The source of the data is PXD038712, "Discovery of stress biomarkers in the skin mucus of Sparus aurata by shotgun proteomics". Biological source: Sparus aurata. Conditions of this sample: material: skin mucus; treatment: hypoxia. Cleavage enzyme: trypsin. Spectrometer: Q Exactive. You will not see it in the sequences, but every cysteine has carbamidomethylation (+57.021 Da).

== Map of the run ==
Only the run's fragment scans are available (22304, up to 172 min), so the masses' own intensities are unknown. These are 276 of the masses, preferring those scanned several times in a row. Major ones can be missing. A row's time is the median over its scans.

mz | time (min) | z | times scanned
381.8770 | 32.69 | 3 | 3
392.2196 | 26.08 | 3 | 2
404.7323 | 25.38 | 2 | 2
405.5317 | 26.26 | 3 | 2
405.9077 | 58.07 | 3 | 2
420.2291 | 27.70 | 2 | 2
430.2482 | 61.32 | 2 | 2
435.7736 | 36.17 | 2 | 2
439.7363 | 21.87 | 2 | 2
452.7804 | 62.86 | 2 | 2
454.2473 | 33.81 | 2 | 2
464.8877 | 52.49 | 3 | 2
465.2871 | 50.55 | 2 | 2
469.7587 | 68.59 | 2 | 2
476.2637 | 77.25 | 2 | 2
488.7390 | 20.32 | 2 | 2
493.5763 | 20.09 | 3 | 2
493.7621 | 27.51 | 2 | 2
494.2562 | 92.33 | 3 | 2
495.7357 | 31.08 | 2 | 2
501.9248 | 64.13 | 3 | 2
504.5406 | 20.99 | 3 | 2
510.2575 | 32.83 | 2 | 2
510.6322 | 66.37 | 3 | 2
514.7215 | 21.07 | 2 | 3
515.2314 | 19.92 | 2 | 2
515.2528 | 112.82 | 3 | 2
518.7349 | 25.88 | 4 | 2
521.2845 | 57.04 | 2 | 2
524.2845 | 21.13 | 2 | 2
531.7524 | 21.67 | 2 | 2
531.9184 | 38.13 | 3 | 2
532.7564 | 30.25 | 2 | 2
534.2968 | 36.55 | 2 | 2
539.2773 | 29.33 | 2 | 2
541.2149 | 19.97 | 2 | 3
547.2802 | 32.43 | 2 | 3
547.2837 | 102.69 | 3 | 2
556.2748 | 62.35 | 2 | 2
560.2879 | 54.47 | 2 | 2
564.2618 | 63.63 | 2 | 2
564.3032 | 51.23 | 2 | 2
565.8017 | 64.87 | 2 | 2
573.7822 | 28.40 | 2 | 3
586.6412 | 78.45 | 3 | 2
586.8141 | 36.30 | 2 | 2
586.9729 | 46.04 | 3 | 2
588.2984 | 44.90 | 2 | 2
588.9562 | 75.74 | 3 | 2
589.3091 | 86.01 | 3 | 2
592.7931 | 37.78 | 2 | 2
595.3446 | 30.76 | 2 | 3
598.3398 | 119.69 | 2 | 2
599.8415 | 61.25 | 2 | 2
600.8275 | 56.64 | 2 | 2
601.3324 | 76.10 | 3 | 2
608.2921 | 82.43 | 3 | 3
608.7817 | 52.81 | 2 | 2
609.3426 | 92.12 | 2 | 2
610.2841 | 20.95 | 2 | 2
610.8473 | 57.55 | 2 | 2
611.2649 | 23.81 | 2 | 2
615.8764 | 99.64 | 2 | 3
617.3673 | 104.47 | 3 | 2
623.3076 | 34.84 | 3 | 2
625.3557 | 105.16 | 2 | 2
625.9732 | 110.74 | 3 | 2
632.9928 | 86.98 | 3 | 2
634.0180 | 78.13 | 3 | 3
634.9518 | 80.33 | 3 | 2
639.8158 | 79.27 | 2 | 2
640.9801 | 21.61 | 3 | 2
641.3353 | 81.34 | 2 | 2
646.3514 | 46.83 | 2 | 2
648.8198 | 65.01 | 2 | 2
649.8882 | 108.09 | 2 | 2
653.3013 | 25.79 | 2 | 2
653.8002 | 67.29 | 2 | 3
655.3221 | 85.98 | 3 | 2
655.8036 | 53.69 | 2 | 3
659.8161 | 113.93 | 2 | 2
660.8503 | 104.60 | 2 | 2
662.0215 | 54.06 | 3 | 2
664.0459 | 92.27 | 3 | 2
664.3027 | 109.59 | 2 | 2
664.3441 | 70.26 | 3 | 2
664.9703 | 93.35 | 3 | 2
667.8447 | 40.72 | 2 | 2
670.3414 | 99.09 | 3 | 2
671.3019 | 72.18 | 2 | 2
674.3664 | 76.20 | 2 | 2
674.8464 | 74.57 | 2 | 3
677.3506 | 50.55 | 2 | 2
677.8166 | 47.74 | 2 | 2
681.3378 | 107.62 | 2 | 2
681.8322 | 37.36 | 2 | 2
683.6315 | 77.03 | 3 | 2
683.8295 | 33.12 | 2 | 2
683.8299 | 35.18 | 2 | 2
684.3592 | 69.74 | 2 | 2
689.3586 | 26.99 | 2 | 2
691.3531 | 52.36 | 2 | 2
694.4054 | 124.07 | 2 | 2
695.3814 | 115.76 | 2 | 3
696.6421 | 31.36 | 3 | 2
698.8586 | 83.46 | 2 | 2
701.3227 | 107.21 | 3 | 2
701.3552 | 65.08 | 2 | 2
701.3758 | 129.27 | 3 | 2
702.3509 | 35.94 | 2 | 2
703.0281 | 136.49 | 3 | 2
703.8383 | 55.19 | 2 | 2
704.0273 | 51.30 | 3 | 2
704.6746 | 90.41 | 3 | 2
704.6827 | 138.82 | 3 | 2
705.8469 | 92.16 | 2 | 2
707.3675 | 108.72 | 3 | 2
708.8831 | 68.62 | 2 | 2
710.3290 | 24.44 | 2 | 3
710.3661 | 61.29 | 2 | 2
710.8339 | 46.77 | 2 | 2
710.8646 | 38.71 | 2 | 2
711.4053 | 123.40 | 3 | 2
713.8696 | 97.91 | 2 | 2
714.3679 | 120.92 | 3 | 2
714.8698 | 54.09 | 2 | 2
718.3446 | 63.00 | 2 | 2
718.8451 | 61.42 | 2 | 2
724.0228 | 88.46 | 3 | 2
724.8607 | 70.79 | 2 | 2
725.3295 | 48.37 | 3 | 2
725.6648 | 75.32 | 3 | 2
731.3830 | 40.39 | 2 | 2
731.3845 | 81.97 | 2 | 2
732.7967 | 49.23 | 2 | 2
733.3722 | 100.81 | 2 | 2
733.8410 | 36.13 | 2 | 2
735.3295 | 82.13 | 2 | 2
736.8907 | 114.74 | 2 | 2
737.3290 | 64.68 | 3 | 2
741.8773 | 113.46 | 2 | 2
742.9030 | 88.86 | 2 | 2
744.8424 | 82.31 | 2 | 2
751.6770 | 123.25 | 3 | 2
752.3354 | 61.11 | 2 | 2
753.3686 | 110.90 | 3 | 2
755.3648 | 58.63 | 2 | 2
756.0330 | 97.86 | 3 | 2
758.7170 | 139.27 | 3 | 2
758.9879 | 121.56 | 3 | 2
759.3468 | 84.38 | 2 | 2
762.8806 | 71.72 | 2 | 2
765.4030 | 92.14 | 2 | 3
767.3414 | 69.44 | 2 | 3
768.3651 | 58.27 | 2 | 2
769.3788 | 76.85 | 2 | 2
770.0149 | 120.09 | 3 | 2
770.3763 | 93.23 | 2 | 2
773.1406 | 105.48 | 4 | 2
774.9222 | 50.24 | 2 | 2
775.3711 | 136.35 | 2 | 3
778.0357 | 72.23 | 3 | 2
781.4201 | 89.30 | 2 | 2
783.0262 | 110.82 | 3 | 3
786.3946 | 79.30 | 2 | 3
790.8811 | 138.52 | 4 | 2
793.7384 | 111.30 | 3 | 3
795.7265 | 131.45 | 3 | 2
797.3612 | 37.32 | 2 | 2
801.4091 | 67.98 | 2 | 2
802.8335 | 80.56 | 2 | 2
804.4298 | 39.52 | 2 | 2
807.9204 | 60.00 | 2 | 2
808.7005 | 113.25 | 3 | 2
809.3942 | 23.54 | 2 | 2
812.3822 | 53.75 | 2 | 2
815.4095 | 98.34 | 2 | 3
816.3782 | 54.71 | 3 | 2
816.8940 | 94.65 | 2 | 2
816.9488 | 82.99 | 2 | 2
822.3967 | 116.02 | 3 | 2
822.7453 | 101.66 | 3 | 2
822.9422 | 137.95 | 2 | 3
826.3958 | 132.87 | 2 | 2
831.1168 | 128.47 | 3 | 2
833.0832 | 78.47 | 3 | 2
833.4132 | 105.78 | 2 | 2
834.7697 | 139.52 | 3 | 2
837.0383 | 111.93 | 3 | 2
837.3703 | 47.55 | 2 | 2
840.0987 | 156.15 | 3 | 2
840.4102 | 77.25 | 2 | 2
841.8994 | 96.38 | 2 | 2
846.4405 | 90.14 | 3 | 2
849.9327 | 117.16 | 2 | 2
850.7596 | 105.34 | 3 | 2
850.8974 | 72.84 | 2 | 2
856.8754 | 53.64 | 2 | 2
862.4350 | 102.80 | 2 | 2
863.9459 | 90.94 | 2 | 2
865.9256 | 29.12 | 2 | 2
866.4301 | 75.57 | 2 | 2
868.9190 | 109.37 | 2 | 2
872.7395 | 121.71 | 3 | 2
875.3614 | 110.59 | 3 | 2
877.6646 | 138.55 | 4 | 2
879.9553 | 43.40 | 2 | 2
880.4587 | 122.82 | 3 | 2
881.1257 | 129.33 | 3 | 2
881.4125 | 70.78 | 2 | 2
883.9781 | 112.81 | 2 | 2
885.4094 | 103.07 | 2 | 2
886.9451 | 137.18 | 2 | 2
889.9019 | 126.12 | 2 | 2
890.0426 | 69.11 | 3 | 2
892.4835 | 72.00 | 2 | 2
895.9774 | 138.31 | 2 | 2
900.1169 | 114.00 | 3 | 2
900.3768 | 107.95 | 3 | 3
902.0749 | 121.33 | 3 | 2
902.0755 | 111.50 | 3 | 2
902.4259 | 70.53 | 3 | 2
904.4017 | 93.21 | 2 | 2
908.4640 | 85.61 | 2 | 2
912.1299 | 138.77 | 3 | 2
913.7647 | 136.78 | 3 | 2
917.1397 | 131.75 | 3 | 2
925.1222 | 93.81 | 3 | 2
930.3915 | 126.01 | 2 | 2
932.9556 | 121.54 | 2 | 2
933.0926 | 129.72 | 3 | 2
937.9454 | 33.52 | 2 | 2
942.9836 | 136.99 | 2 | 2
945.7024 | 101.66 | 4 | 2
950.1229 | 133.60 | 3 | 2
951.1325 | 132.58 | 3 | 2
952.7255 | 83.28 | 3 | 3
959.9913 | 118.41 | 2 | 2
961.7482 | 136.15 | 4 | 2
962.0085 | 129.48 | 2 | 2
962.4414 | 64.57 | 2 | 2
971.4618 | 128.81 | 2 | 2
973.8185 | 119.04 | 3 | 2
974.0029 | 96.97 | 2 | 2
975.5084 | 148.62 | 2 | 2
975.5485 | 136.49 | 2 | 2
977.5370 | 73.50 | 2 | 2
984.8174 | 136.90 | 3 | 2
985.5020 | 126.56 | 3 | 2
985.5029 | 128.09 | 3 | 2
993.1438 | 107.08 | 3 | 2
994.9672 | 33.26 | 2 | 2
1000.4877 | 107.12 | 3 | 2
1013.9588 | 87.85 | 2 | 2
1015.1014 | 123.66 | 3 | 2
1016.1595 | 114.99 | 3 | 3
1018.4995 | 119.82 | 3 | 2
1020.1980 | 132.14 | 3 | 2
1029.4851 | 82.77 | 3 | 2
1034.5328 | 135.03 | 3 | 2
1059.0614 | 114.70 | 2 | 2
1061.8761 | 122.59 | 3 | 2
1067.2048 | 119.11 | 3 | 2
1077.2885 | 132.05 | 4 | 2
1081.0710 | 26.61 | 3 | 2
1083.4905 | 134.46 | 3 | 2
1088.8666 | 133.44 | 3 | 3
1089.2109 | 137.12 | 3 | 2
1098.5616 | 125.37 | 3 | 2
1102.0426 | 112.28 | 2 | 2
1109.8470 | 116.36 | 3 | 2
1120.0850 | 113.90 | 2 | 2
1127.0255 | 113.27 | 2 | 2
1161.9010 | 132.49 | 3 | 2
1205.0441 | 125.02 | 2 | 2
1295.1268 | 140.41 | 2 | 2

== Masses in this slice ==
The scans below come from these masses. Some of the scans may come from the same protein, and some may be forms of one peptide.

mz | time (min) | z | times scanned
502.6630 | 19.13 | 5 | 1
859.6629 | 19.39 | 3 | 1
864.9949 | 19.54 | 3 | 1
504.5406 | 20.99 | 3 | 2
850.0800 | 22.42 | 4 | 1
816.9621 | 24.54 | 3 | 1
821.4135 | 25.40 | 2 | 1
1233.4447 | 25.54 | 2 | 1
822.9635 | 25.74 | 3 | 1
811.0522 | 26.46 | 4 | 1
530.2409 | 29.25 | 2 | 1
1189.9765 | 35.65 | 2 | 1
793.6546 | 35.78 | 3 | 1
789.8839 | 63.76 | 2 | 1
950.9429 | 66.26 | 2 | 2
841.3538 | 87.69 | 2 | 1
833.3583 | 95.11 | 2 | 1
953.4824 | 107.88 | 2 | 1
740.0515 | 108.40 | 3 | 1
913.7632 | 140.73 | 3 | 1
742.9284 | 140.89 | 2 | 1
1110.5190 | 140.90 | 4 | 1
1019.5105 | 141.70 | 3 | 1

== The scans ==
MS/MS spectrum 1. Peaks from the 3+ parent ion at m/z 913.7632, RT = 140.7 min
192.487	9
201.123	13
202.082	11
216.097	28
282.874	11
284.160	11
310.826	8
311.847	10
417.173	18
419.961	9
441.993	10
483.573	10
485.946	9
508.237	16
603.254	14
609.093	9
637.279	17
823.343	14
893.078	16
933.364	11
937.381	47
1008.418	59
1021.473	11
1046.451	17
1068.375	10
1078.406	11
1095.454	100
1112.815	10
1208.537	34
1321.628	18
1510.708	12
Top hit: SQNSWGTGDLLATSLISANGEEMAMR 99%
From: Lamin A (LMNA, A0A671W445)
Fragment ions:
- y4+, 508.237
- y5+, 637.279
- y7+, 823.343
- y8+, 937.381
- y9+, 1008.418
- y10+, 1095.454
- y11+, 1208.537
- y12+, 1321.628
- b2+, 216.097
- b4+, 417.173
- b5+, 603.254
- b9+, 933.364
- b10+, 1046.451
- internal-SL, 201.123
- internal-NS, 202.082

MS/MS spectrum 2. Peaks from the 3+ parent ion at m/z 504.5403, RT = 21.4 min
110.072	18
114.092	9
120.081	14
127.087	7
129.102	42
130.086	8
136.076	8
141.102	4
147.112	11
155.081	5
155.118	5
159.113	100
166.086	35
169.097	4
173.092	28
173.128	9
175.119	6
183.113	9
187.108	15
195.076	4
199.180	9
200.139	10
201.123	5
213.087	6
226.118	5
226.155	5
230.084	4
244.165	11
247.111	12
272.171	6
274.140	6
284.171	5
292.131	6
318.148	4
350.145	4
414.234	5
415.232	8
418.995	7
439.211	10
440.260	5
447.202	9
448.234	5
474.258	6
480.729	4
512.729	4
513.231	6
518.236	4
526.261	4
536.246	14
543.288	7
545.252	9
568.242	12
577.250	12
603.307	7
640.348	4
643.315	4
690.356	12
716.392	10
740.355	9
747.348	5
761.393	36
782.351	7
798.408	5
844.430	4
Top hit: TAASWEEETDGCR 60%
From: CARD domain-containing protein (card9, A0A671U1J8), if the peptide is right
Fragment ions:
- y1+, 175.119
- b2+, 173.092
- b2-H2O+, 155.081
- b3-H2O+, 226.118

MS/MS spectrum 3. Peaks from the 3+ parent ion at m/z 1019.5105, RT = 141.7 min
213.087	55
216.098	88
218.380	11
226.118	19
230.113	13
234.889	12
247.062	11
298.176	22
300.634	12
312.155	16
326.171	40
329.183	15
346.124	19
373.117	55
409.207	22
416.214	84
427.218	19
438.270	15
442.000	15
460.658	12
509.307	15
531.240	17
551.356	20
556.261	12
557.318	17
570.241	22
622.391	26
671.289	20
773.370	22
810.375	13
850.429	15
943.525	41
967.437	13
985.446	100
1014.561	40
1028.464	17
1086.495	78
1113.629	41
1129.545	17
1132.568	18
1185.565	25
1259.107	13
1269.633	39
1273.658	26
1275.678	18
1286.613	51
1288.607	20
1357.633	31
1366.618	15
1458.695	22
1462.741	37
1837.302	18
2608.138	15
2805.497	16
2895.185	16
Top hit: APGALVISAYAVCPDITATVTPDLEDPDGK 98%
From: Phosphoribosylformylglycinamidine synthase (PFAS, A0A671VX58)
Fragment ions:
- y4+, 416.214
- y5+, 531.240
- y7+, 773.370
- y9+, 985.446
- y10+, 1086.495
- y11+, 1185.565
- y12+, 1286.613
- y14+, 1458.695
- b3+, 226.118
- b6+, 509.307
- b7+, 622.391
- b10+, 943.525
- b11+, 1014.561
- b12+, 1113.629
- b13+, 1273.658
- y9-H2O+, 967.437
- internal-PD, 213.087
- internal-VTP, 298.176
- internal-PDI, 326.171
- internal-CPD, 373.117
- internal-PDIT, 427.218
- internal-PGALV, 438.270
- internal-PGALVI, 551.356
- internal-PDLED, 570.241

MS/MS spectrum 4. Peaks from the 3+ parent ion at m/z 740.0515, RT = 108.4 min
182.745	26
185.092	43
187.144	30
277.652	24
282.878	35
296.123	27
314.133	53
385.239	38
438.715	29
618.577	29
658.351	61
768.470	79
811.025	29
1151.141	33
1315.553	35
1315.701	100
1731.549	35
Top hit: not identified

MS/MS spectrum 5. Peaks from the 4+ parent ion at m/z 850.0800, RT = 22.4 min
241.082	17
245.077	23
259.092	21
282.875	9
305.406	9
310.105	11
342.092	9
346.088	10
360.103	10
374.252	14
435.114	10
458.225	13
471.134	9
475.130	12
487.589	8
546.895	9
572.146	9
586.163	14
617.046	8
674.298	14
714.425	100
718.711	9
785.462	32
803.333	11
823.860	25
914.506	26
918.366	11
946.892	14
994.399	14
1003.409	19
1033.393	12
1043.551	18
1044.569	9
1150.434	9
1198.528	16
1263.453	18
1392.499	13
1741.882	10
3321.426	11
Top hit: AKEESEEDDDDEDDEDDDEEEEAPATAAKR 90%
From: Nucleolin (ncl, A0A671Z3U5)
Fragment ions:
- y3+, 374.252
- y7+, 714.425
- y8+, 785.462
- y9+, 914.506
- y10+, 1043.551
- y15++, 823.860
- y18++, 1003.409
- b4+, 458.225
- b6+, 674.298
- b7+, 803.333
- b8+, 918.366
- b9+, 1033.393
- b11+, 1263.453
- b12+, 1392.499
- y18-H2O++, 994.399
- internal-EE-H2O, 241.082
- internal-ED, 245.077
- internal-EE, 259.092
- internal-EDD-H2O, 342.092
- internal-DDD, 346.088
- internal-EDD, 360.103
- internal-EDDD, 475.130

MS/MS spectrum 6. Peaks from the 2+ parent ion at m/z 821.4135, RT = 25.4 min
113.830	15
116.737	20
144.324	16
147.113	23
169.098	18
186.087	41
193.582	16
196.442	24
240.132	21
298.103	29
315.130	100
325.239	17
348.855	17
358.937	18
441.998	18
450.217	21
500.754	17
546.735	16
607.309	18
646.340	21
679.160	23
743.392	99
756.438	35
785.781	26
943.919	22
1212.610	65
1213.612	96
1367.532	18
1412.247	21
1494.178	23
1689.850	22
Top hit: unidentified

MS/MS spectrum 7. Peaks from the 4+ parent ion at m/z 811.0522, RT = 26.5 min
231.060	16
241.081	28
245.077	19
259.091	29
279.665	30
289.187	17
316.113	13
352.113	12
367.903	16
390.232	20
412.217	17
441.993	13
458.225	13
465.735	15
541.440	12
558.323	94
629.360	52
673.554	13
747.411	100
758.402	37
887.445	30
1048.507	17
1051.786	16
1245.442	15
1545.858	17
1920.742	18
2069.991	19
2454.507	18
Compared with scan 5, the neutral mass is about 156.11 Da lighter. Shared peaks include scan 5's b4+. Shifted by that mass: that scan's y7+ to 558.323 (y6+ here), y8+ to 629.360 (y7+ here), y9+ to 758.402 (y8+ here), y10+ to 887.445 (y9+ here).
Top hit: AKEESEEDDDDEDDEDDDEEEEAPATAAK 90%
From: Nucleolin (ncl, A0A671Z3U5)
Fragment ions:
- y3+, 289.187
- y4+, 390.232
- y6+, 558.323
- y6++, 279.665
- y7+, 629.360
- y8+, 758.402
- y9+, 887.445
- b4+, 458.225
- b11-H2O+, 1245.442
- internal-DD, 231.060
- internal-EE-H2O, 241.081
- internal-ED, 245.077
- internal-EE, 259.091
- internal-PATAA, 412.217

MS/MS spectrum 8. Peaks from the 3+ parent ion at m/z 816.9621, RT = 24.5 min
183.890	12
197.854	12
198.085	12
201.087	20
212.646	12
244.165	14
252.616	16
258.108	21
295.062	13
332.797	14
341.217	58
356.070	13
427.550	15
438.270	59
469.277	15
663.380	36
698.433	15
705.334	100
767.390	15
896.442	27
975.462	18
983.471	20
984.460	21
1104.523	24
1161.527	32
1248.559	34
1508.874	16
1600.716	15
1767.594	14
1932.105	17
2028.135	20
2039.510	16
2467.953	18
Top hit: AEESDDDDDDDDESEEEAPPPK 90%
From: Nucleolin (ncl, A0A671Z3U5)
Fragment ions:
- y2+, 244.165
- y3+, 341.217
- y4+, 438.270
- y7+, 767.390
- y8+, 896.442
- y9+, 983.471
- b2+, 201.087

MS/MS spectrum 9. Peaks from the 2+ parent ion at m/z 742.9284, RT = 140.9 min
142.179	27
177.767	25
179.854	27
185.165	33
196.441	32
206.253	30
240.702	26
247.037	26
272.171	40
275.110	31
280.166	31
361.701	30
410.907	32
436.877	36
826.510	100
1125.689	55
Top hit: DFPSLVTIQVLPR 90%
From: protein O-GlcNAcase (ogal, A0A671TJV9)
Fragment ions:
- y2+, 272.171
- y7+, 826.510
- y10+, 1125.689

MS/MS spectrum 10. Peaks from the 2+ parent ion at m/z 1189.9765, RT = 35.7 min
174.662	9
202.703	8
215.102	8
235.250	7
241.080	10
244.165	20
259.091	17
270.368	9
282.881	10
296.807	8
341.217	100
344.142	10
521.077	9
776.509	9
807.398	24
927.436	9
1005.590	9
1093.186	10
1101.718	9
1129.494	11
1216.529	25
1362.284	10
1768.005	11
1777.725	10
Top hit: DVEEESSEEESSDGEEEAAPPK 90%
From: Nucleolin (ncl, A0A671Z3U5)
Fragment ions:
- y2+, 244.165
- y3+, 341.217
- y9+, 927.436
- y11+, 1129.494
- y12+, 1216.529
- y17+, 1777.725
- b2+, 215.102
- b3+, 344.142
- internal-EE-H2O, 241.080
- internal-EE, 259.091

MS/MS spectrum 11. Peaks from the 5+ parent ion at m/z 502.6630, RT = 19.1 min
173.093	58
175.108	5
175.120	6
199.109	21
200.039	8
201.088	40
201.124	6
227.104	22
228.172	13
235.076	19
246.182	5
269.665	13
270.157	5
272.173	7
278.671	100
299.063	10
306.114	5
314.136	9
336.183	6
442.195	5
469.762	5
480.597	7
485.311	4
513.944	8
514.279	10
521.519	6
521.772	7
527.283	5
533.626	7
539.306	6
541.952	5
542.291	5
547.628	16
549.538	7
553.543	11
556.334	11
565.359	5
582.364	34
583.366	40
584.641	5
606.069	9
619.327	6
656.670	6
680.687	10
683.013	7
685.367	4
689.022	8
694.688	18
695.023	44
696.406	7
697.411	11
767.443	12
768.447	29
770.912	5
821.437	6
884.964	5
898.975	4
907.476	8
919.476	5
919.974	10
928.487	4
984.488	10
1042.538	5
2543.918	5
Top hit: AEVKPESQTTTQRPQ[Deamidated]RDQRPR 80%; else AEVKPESQ[Deamidated]TTTQRPQRDQRPR 5%
From: GTPase activating protein (SH3 domain) binding protein 1 (G3BP1, A0A671US19)
Fragment ions (first sequence):
- y1+, 175.120
- y2+, 272.173
- y4+, 556.334
- y4++, 278.671
- y5++, 336.183
- y8++, 527.283
- y12+++, 513.944
- y13+++, 547.628
- y14++, 884.964
- y15++, 928.487
- y15+++, 619.327
- b2+, 201.088
- b16++, 919.974
- b18+++, 694.688
- y4-NH3+, 539.306
- y4-NH3++, 270.157
- y15-H2O++, 919.476
- y16-NH3++, 984.488
- a2+, 173.093
- internal-PE-CO, 199.109
- internal-PE, 227.104
- internal-VK, 228.172
- internal-PES, 314.136
- internal-PESQ, 442.195
- y12+++ 13C, 514.279

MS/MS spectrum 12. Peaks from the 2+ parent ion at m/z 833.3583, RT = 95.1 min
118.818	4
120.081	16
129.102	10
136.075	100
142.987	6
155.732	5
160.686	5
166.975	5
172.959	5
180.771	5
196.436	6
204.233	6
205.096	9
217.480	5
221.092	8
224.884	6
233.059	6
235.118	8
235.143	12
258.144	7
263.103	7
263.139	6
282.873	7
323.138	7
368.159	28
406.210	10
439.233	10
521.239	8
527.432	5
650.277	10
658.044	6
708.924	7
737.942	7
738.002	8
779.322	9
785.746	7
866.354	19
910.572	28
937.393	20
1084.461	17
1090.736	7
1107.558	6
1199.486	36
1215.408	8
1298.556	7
Top hit: FGYVDFASEEDMQK 99%
From: Nucleolin (ncl, A0A671Z3U5)
Fragment ions:
- y3+, 406.210
- y4+, 521.239
- y5+, 650.277
- y6+, 779.322
- y7+, 866.354
- y8+, 937.393
- y9+, 1084.461
- y10+, 1199.486
- y11+, 1298.556
- b2+, 205.096
- b3+, 368.159
- y1-H2O+, 129.102
- y2-NH3+, 258.144
- internal-GY, 221.092
- internal-YV-CO, 235.143
- internal-DF, 263.103
- internal-YV, 263.139
- F immonium, 120.081
- Y immonium, 136.075

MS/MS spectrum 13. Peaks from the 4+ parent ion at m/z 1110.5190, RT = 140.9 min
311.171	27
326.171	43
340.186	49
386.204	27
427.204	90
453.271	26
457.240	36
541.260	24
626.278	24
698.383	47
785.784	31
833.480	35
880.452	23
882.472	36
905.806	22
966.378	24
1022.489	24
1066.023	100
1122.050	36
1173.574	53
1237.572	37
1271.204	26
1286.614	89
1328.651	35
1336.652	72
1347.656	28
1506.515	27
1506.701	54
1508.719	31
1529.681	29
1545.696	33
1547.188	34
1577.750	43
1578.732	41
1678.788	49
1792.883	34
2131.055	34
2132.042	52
Top hit: LGGSALAQCYSQLGDCSPDLSQPELLTACFDTTQTLIHDR 90%
From: Phosphoribosylformylglycinamidine synthase (PFAS, A0A671VX58)
Fragment ions:
- y3+, 427.204
- y7+, 882.472
- y12+, 1506.701
- y13+, 1577.750
- y14+, 1678.788
- y18+, 2131.055
- y18++, 1066.023
- y20++, 1173.574
- y27++, 1545.696
- b5+, 386.204
- b8+, 698.383
- y11-H2O+, 1328.651
- internal-PDL, 326.171
- internal-PEL, 340.186
- internal-PELL, 453.271
- internal-PDLSQ, 541.260
- y18+ 13C, 2132.042

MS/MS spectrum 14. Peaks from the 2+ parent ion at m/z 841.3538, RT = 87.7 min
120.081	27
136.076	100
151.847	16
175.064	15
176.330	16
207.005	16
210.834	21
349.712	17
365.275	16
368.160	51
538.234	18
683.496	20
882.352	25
Top hit: FGYVDFASEEDM[Oxidation]QK 60%
From: Nucleolin (ncl, A0A671Z3U5), if the peptide is right
Fragment ions:
- y7+, 882.352
- b3+, 368.160
- F immonium, 120.081
- Y immonium, 136.076

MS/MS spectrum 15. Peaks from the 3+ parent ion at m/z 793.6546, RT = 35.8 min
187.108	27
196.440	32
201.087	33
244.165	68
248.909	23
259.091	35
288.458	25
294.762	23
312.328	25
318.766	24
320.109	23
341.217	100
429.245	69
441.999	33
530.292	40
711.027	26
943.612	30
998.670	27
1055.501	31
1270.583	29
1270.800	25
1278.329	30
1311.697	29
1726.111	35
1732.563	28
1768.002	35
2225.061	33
Top hit: DVEEESSEEESSDGEEEAAPPK 60%
From: Nucleolin (ncl, A0A671Z3U5), if the peptide is right
Fragment ions:
- y2+, 244.165
- y3+, 341.217
- a2+, 187.108

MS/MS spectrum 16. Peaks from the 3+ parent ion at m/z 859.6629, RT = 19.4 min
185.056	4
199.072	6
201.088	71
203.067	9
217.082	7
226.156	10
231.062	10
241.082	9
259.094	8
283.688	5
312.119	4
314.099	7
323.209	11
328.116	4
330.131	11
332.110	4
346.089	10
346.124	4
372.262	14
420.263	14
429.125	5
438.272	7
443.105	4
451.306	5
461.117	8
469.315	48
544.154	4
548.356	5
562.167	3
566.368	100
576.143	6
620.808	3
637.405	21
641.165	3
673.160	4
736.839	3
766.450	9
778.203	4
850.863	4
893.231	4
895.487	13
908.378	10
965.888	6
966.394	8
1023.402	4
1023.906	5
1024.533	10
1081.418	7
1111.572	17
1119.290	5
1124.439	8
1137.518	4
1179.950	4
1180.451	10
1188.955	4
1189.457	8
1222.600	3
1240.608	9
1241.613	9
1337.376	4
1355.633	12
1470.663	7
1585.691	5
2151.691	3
Relative to scan 8, this peptide measures about 128.10 Da heavier. Shared peaks include that scan's b2+. Moved by the same mass: that scan's y2+ to 372.262 (y3+ here), y3+ to 469.315 (y4+ here), y4+ to 566.368 (y5+ here), y7+ to 895.487 (y8+ here), y8+ to 1024.533 (y9+ here).
Top hit: AEESDDDDDDDDESEEEAPPPKK 99%
From: Nucleolin (ncl, A0A671Z3U5)
Fragment ions:
- y3+, 372.262
- y4+, 469.315
- y5+, 566.368
- y5++, 283.688
- y6+, 637.405
- y7+, 766.450
- y8+, 895.487
- y9+, 1024.533
- y10+, 1111.572
- y11+, 1240.608
- y11++, 620.808
- y12+, 1355.633
- y13+, 1470.663
- y14+, 1585.691
- y15++, 850.863
- y16++, 908.378
- y17++, 965.888
- y18++, 1023.402
- y20++, 1124.439
- y21++, 1188.955
- b2+, 201.088
- b3+, 330.131
- b12+, 1337.376
- y4-H2O+, 451.306
- y11-H2O+, 1222.600
- y21-H2O++, 1179.950
- y21-NH3++, 1180.451
- b3-H2O+, 312.119
- internal-SD-H2O, 185.056
- internal-ES-H2O, 199.072
- internal-SD, 203.067
- internal-ES, 217.082
- internal-PK, 226.156
- internal-DD, 231.062
- internal-EE-H2O, 241.082
- internal-EE, 259.094
- internal-ESD-H2O, 314.099
- internal-PPK, 323.209
- internal-EES-H2O, 328.116
- internal-ESD, 332.110
- internal-DDD, 346.089
- internal-EES, 346.124
- internal-PPPK, 420.263
- internal-DDDD, 461.117
- y17++ 13C, 966.394
- y18++ 13C, 1023.906
- y21++ 13C, 1189.457
- y11+ 13C, 1241.613

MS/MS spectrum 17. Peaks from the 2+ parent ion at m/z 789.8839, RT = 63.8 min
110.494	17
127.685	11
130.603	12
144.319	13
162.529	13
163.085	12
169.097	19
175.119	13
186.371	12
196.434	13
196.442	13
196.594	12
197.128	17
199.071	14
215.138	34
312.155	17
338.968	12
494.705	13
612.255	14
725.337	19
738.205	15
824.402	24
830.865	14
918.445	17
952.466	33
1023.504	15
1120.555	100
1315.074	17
Top hit: ELSEPAGAVIYCNR 99%
From: Phosphoribosylformylglycinamidine synthase (PFAS, A0A671VX58)
Fragment ions:
- y1+, 175.119
- y4+, 612.255
- y5+, 725.337
- y6+, 824.402
- y8+, 952.466
- y9+, 1023.504
- y10+, 1120.555
- b3-H2O+, 312.155
- a2+, 215.138
- internal-PA, 169.097

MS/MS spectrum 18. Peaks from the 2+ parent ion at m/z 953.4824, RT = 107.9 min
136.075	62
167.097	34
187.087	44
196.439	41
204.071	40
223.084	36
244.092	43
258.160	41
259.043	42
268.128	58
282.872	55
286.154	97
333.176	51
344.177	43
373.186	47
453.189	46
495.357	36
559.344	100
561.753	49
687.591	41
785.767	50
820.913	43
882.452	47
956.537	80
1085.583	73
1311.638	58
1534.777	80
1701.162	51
Top hit: VWSPSTYESGPGVLLEGK 90%
From: Arpin (ARPIN, A0A671VWE3)
Fragment ions:
- y3+, 333.176
- y5+, 559.344
- y10+, 956.537
- y11+, 1085.583
- b2+, 286.154
- b3+, 373.186
- a2+, 258.160
- Y immonium, 136.075

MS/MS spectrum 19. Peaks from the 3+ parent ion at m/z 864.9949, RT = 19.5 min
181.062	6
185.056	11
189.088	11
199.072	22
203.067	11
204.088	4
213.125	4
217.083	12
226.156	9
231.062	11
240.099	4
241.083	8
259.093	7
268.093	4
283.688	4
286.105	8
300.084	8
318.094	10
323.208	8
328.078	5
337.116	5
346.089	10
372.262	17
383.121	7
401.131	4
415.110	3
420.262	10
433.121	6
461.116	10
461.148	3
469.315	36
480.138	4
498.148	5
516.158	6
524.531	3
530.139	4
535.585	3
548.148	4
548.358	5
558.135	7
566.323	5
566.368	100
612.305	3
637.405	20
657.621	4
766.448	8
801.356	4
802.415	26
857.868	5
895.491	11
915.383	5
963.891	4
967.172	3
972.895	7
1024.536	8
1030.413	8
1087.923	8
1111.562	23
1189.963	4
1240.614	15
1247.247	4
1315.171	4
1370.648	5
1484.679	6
Top hit: ESSDDDDDDDDEESEEEAPPPKK 99%
From: Nucleolin (ncl, A0A671Z3U5)
Fragment ions:
- y3+, 372.262
- y4+, 469.315
- y5+, 566.368
- y5++, 283.688
- y6+, 637.405
- y7+, 766.448
- y8+, 895.491
- y9+, 1024.536
- y10+, 1111.562
- y11+, 1240.614
- y13+, 1484.679
- y15++, 857.868
- y16++, 915.383
- y17++, 972.895
- y18++, 1030.413
- y19++, 1087.923
- b2+, 217.083
- y17-H2O++, 963.891
- b2-H2O+, 199.072
- b3-H2O+, 286.105
- b4-H2O+, 401.131
- b5-H2O+, 516.158
- a2+, 189.088
- internal-SD-H2O, 185.056
- internal-SD, 203.067
- internal-PK, 226.156
- internal-DD, 231.062
- internal-EE-H2O, 241.083
- internal-EE, 259.093
- internal-SDD-H2O, 300.084
- internal-SDD, 318.094
- internal-PPK, 323.208
- internal-DDD, 346.089
- internal-PPPK, 420.262
- internal-SDDD, 433.121
- internal-DDDD, 461.116

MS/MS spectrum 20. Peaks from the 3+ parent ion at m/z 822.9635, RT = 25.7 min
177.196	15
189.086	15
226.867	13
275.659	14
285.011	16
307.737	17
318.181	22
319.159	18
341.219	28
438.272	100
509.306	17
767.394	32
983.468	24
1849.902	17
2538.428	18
Top hit: ESSDDDDDDDDEESEEEAPPPK with an M+2 precursor 60%
From: Nucleolin (ncl, A0A671Z3U5), if the peptide is right
Fragment ions:
- y3+, 341.219
- y4+, 438.272
- y5+, 509.306
- y7+, 767.394
- y9+, 983.468
- a2+, 189.086

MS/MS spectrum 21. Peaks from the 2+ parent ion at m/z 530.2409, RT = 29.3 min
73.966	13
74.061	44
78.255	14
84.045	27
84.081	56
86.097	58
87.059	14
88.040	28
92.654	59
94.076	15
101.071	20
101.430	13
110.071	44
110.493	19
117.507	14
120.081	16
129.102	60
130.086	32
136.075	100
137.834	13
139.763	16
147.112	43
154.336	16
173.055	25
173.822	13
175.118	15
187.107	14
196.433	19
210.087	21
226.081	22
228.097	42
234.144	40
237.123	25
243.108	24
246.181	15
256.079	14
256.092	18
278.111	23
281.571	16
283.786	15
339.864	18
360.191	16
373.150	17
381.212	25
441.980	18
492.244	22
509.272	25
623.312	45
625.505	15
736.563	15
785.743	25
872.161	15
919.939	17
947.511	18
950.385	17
Top hit: DGTYNQFSK 99%
From: HLA class II histocompatibility antigen, DP alpha 1 chain-like (LOC115577694, A0A671TW68)
Fragment ions:
- y1+, 147.112
- y2+, 234.144
- y3+, 381.212
- y4+, 509.272
- y5+, 623.312
- b2+, 173.055
- y1-H2O+, 129.102
- y1-NH3+, 130.086
- y4-NH3+, 492.244
- b3-H2O+, 256.092
- a1+, 88.040
- T immonium, 74.061
- Q-NH3 immonium, 84.045
- K-NH3 immonium, 84.081
- Q immonium, 101.071
- F immonium, 120.081
- Y immonium, 136.075

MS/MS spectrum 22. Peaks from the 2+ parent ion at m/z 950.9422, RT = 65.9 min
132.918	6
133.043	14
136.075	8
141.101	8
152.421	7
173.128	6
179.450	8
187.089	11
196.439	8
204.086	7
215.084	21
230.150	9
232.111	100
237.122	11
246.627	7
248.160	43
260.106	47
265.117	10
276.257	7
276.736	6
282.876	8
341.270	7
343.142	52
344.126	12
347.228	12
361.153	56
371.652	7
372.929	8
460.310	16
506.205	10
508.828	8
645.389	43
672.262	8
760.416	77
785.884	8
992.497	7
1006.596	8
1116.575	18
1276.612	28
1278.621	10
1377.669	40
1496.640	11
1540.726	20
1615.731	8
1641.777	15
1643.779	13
Top hit: no peptide assigned

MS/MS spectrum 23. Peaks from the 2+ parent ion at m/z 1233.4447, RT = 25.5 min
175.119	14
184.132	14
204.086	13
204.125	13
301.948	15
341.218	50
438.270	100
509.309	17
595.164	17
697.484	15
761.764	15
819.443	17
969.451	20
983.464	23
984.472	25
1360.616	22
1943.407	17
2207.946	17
Top hit: ESSDDDDDDDDEESEEEAPPPK with an M+1 precursor 60%
From: Nucleolin (ncl, A0A671Z3U5), if the peptide is right
Fragment ions:
- y3+, 341.218
- y4+, 438.270
- y5+, 509.309
- y9+, 983.464
- y9+ 13C, 984.472

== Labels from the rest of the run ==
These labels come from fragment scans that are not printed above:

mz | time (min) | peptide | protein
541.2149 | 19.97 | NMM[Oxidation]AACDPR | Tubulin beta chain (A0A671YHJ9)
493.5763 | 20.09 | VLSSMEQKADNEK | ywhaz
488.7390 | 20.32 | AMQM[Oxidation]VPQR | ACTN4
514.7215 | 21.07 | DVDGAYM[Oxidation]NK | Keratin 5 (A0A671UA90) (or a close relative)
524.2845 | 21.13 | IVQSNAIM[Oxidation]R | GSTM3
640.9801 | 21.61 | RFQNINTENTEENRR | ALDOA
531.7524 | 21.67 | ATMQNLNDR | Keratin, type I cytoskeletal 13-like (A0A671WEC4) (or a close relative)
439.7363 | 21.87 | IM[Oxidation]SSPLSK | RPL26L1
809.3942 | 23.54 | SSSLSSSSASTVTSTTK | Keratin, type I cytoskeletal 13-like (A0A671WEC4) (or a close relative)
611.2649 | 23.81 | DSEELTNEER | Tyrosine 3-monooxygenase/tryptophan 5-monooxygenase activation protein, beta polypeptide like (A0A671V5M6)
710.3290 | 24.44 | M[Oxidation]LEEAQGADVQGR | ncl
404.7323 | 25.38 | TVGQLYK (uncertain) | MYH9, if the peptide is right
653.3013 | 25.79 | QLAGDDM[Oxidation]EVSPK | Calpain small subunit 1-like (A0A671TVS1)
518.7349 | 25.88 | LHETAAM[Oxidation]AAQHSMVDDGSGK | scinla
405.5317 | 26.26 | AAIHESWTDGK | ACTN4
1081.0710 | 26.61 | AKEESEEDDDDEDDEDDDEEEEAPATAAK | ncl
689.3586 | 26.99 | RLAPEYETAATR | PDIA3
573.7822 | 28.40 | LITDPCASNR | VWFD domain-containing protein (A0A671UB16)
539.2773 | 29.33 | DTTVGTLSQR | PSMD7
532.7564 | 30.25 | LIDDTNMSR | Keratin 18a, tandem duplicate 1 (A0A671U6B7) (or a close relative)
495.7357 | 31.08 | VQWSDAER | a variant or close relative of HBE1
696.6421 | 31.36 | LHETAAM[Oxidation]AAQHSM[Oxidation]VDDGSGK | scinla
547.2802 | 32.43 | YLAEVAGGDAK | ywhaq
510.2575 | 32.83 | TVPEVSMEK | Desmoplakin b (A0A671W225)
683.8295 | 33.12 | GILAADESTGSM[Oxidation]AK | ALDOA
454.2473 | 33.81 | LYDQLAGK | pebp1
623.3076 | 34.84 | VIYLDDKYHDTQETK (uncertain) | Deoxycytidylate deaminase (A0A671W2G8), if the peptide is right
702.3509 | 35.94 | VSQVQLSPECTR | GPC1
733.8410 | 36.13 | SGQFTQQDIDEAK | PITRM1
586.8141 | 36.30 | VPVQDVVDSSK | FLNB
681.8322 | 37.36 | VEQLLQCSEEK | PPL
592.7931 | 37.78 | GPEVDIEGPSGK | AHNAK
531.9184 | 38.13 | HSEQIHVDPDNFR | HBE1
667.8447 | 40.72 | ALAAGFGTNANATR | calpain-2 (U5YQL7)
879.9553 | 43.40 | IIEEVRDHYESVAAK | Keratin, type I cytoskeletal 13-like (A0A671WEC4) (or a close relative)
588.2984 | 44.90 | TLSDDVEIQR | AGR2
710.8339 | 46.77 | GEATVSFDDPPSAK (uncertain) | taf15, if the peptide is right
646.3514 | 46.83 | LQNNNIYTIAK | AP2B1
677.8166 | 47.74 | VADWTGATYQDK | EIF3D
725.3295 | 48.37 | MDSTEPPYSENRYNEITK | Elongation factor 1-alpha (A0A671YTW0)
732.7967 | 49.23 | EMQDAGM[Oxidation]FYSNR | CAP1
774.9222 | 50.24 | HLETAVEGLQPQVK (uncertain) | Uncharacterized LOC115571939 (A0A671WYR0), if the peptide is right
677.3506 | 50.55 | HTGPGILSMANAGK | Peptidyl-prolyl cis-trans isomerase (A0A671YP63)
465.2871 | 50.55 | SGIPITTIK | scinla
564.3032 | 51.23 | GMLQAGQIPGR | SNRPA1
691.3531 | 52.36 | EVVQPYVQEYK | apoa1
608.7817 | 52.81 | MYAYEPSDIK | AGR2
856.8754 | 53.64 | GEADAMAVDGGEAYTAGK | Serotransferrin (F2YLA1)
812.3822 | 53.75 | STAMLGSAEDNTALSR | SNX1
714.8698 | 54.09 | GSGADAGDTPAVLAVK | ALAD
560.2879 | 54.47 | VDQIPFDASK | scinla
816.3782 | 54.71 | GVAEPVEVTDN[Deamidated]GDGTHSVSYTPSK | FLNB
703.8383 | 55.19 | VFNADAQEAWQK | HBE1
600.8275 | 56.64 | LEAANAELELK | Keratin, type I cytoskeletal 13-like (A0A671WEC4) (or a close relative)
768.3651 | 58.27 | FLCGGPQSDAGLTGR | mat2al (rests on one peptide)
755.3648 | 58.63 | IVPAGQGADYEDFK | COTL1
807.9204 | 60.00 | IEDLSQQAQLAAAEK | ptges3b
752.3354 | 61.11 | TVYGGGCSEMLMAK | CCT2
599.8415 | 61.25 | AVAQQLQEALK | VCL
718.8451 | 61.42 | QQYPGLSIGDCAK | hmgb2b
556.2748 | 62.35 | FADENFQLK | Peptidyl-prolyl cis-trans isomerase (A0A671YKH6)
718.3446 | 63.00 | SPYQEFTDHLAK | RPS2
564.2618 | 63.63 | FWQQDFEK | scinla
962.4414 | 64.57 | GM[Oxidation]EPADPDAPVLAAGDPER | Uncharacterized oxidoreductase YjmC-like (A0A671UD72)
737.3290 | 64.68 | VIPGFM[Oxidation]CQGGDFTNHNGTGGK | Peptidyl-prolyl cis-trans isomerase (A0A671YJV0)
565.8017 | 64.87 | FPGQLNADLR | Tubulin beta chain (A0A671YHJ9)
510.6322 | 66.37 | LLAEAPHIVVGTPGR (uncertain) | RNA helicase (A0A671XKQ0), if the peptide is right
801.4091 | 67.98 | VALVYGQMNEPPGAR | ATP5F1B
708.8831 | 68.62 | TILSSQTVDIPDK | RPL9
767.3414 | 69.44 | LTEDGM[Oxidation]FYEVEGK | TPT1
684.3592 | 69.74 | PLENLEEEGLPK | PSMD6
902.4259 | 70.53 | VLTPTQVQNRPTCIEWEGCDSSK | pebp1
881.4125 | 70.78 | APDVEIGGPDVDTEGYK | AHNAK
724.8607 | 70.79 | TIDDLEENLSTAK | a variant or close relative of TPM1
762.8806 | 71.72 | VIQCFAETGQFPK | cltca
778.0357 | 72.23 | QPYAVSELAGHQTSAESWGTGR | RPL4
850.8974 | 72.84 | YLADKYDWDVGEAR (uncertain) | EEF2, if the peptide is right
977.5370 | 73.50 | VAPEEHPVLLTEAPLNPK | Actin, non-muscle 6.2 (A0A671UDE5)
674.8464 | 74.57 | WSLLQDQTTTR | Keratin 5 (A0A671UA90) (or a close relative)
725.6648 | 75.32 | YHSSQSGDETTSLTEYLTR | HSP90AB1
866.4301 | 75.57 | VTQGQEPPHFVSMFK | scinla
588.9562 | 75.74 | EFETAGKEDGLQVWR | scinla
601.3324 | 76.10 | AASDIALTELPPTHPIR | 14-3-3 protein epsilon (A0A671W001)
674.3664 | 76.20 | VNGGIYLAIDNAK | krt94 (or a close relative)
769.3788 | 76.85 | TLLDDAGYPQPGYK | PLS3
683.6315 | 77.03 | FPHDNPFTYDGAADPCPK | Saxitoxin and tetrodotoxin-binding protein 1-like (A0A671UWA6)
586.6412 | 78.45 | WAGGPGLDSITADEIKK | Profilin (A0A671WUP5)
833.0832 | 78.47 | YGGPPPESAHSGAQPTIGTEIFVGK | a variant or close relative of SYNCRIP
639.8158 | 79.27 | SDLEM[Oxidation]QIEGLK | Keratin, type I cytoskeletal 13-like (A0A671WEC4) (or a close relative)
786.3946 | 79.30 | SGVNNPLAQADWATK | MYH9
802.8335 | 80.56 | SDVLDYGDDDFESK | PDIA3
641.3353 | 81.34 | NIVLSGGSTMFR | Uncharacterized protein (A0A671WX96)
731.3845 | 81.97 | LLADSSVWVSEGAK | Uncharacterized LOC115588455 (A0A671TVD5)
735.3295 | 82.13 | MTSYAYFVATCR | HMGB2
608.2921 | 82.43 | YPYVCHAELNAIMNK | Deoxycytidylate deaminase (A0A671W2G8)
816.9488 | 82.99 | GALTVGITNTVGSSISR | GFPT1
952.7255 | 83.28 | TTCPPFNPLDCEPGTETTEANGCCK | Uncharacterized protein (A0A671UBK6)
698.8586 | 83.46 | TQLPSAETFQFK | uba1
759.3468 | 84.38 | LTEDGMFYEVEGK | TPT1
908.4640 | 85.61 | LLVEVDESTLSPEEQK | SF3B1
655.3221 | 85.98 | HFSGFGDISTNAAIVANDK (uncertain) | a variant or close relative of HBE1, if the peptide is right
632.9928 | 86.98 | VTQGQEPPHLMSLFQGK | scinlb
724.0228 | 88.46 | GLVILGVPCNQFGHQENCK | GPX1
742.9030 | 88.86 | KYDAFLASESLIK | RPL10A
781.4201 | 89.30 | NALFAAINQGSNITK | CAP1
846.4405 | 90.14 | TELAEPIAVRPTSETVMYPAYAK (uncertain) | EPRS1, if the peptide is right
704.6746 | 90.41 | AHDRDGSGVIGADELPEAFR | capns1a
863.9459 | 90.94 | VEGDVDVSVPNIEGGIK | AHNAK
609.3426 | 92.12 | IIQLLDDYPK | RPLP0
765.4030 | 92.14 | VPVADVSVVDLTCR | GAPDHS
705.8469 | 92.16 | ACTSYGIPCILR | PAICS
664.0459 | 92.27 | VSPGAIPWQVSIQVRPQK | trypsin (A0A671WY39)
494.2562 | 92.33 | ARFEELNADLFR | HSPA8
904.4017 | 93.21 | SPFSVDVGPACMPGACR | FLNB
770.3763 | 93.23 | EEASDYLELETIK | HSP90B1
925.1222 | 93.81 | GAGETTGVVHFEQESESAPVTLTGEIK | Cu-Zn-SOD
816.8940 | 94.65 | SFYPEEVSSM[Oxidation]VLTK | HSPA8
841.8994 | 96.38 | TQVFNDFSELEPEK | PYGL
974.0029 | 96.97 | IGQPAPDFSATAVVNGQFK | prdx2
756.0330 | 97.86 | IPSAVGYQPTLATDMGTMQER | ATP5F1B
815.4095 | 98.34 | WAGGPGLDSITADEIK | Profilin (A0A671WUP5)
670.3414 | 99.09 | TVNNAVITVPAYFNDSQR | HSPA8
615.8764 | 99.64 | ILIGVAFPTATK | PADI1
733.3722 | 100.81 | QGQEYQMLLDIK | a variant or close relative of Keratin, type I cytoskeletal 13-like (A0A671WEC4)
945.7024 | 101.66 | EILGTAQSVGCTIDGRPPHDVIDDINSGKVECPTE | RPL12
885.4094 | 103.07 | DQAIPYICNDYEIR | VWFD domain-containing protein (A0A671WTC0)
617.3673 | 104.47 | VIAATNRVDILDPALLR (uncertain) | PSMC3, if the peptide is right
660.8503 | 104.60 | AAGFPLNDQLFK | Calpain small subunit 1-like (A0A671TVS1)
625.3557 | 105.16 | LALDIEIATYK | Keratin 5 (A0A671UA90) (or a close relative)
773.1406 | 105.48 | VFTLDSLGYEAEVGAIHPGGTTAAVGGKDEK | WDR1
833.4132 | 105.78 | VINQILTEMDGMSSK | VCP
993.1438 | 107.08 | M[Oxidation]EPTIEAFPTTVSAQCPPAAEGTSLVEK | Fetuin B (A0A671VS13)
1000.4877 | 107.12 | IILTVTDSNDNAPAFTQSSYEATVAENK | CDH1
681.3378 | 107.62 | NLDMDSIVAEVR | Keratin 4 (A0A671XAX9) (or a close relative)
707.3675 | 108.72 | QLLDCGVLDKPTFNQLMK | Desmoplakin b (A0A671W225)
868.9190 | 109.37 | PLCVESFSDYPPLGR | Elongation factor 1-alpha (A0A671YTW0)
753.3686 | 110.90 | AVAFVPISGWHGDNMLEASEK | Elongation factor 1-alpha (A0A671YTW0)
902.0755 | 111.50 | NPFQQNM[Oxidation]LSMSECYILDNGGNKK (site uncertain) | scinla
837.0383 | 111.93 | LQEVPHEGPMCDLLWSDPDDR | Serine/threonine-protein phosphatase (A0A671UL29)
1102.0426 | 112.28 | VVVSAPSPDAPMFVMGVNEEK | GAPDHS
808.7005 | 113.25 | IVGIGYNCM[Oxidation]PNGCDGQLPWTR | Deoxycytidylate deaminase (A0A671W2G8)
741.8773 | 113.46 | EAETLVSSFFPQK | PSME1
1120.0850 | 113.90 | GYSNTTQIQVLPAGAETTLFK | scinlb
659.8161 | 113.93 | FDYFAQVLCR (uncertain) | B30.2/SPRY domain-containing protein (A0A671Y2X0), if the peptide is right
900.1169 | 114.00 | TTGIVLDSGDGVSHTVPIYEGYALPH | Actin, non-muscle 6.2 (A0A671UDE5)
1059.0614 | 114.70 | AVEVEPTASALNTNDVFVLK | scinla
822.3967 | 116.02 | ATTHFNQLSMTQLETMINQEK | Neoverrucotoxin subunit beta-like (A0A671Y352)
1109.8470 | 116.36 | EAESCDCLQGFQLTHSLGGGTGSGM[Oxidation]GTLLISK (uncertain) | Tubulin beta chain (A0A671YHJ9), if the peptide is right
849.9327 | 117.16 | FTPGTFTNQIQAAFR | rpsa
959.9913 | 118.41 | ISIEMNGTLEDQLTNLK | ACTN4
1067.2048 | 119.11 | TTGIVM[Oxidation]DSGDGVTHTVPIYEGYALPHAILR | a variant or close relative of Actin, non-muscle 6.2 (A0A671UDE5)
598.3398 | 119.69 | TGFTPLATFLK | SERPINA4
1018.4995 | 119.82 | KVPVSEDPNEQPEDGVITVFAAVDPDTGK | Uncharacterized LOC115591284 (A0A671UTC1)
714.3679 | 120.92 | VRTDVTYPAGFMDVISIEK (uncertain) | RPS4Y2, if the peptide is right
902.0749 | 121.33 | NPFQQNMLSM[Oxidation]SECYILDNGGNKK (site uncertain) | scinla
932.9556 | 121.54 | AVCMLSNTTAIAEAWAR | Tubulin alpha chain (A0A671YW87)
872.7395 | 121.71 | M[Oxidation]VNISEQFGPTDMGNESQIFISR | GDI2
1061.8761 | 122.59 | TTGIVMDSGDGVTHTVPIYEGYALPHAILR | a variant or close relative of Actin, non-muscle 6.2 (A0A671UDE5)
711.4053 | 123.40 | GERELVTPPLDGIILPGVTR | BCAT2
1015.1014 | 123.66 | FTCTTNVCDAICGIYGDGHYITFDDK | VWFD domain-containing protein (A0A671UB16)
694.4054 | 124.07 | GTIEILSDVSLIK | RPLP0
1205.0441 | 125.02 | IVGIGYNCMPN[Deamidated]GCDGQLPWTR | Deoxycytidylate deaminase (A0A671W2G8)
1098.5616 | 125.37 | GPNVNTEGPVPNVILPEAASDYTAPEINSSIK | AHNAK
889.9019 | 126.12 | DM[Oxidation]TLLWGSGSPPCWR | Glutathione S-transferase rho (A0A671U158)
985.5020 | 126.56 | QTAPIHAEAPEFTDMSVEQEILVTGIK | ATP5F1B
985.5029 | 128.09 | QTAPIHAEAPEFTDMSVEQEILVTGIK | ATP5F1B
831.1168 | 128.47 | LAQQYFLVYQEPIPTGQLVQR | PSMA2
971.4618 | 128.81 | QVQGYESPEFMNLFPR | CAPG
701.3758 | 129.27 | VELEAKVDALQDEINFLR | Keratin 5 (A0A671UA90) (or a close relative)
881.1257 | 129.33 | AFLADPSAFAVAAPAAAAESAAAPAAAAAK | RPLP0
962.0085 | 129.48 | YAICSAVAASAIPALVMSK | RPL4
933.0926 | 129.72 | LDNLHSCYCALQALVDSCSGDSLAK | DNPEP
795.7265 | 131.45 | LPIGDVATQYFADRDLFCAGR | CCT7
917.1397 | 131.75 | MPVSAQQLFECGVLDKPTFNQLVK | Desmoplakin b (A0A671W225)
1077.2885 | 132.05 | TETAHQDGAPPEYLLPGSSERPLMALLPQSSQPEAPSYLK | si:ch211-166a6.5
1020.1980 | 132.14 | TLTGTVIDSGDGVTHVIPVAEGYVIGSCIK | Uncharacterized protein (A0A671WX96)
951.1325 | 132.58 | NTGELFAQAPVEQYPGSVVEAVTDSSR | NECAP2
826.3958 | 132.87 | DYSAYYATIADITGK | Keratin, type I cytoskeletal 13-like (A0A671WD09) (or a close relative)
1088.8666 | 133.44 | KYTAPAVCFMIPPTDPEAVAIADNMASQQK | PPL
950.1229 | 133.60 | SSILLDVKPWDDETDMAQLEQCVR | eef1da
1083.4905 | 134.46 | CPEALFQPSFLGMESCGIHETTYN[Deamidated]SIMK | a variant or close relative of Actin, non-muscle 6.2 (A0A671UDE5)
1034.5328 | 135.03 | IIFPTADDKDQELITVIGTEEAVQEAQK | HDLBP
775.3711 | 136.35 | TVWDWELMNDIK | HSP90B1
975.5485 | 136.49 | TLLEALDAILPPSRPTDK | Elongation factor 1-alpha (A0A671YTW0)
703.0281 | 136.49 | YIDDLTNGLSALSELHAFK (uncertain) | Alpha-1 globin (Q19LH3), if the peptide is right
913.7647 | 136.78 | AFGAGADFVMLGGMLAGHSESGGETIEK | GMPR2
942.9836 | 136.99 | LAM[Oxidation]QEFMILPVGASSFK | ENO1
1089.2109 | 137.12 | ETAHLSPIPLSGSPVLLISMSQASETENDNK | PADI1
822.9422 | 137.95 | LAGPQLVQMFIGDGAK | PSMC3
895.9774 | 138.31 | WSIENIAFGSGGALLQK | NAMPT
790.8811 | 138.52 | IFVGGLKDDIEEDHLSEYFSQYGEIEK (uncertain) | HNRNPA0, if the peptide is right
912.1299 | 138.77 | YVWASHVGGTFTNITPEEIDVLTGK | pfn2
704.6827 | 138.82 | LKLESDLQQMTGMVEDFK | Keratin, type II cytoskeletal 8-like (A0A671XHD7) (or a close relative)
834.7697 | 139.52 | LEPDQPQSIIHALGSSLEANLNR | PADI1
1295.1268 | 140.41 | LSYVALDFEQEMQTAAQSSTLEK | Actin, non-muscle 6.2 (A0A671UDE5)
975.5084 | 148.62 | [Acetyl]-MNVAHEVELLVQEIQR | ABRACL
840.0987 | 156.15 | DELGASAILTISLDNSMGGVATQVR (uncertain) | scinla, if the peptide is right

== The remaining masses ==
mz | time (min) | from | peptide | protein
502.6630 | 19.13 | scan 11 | AEVKPESQTTTQRPQ[Deamidated]RDQRPR (site uncertain) | G3BP1
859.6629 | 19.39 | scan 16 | AEESDDDDDDDDESEEEAPPPKK | ncl
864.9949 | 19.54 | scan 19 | ESSDDDDDDDDEESEEEAPPPKK | ncl
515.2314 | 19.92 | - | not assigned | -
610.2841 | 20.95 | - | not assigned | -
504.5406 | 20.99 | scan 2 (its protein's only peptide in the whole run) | TAASWEEETDGCR (uncertain) | card9, if the peptide is right (rests on one peptide)
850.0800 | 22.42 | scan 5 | AKEESEEDDDDEDDEDDDEEEEAPATAAKR | ncl
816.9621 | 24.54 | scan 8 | AEESDDDDDDDDESEEEAPPPK | ncl
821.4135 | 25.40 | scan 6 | not assigned | -
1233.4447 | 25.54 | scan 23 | ESSDDDDDDDDEESEEEAPPPK with an M+1 precursor (uncertain) | ncl, if the peptide is right
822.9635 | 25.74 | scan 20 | ESSDDDDDDDDEESEEEAPPPK with an M+2 precursor (uncertain) | ncl, if the peptide is right
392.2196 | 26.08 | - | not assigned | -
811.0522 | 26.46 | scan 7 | AKEESEEDDDDEDDEDDDEEEEAPATAAK | ncl
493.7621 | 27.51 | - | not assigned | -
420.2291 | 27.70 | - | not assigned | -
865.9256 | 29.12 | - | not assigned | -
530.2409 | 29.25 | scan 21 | DGTYNQFSK | HLA class II histocompatibility antigen, DP alpha 1 chain-like (A0A671TW68)
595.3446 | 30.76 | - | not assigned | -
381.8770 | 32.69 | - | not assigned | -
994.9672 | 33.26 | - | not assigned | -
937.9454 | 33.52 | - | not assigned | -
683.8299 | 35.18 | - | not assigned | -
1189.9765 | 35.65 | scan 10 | DVEEESSEEESSDGEEEAAPPK | ncl
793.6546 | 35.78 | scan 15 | DVEEESSEEESSDGEEEAAPPK (uncertain) | ncl, if the peptide is right
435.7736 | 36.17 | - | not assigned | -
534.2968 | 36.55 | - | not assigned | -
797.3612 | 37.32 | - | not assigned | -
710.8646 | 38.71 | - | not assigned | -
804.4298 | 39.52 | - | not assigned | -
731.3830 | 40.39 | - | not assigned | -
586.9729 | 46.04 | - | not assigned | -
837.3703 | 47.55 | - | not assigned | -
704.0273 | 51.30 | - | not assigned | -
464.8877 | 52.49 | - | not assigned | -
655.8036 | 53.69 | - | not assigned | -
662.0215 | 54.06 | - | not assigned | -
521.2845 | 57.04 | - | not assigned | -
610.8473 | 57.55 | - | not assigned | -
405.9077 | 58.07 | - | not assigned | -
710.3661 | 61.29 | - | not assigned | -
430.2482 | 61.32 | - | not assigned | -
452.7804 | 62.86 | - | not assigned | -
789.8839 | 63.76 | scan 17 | ELSEPAGAVIYCNR | PFAS
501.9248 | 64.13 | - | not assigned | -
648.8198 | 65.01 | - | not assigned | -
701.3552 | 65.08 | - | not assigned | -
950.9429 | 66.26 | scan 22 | not assigned | -
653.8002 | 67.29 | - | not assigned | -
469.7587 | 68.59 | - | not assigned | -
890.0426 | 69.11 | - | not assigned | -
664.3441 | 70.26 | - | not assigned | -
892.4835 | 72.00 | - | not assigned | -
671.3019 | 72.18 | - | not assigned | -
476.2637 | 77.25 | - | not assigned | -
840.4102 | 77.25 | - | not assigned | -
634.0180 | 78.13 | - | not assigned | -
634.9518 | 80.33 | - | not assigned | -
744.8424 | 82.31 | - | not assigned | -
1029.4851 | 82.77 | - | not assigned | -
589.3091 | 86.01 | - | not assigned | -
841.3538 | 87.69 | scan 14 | FGYVDFASEEDM[Oxidation]QK (uncertain) | ncl, if the peptide is right
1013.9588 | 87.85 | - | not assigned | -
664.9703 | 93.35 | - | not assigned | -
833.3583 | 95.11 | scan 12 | FGYVDFASEEDMQK | ncl
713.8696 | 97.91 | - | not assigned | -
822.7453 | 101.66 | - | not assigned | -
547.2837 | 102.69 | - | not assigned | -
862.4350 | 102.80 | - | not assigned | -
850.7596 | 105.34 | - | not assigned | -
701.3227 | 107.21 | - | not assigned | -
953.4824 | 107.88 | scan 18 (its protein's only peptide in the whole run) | VWSPSTYESGPGVLLEGK | ARPIN (rests on one peptide)
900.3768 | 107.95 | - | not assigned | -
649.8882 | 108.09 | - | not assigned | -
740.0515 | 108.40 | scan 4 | not assigned | -
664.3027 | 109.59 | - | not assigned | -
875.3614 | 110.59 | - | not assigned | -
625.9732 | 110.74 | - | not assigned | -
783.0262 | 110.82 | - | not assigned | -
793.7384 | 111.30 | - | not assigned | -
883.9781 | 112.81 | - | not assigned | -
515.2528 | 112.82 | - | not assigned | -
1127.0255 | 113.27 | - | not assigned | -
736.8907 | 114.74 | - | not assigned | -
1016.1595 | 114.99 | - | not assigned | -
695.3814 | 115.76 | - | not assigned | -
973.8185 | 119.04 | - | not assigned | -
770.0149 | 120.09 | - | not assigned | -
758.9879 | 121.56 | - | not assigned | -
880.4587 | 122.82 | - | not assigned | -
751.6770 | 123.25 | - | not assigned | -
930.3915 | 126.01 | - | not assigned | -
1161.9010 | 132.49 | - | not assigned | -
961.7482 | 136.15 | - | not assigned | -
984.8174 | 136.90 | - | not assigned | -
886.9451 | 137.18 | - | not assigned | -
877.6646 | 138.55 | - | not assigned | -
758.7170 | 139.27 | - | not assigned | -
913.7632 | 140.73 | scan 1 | SQNSWGTGDLLATSLISANGEEMAMR | LMNA
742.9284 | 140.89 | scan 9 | DFPSLVTIQVLPR | ogal
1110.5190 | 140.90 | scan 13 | LGGSALAQCYSQLGDCSPDLSQPELLTACFDTTQTLIHDR | PFAS
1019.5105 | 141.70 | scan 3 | APGALVISAYAVCPDITATVTPDLEDPDGK | PFAS

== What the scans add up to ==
- Scans 3, 13 and 17: 3 peptides of Phosphoribosylformylglycinamidine synthase (PFAS, A0A671VX58). These scans cover residues 590-603, 874-903 and 918-957 of its 1382 residues.
- Scans 5, 7, 8, 10, 12, 16 and 19: 7 peptides of Nucleolin (ncl, A0A671Z3U5). These scans cover residues 24-45, 106-128, 148-170, 218-247 and 310-323 of its 694 residues. Scans 14, 15, 20 and 23 may belong here too.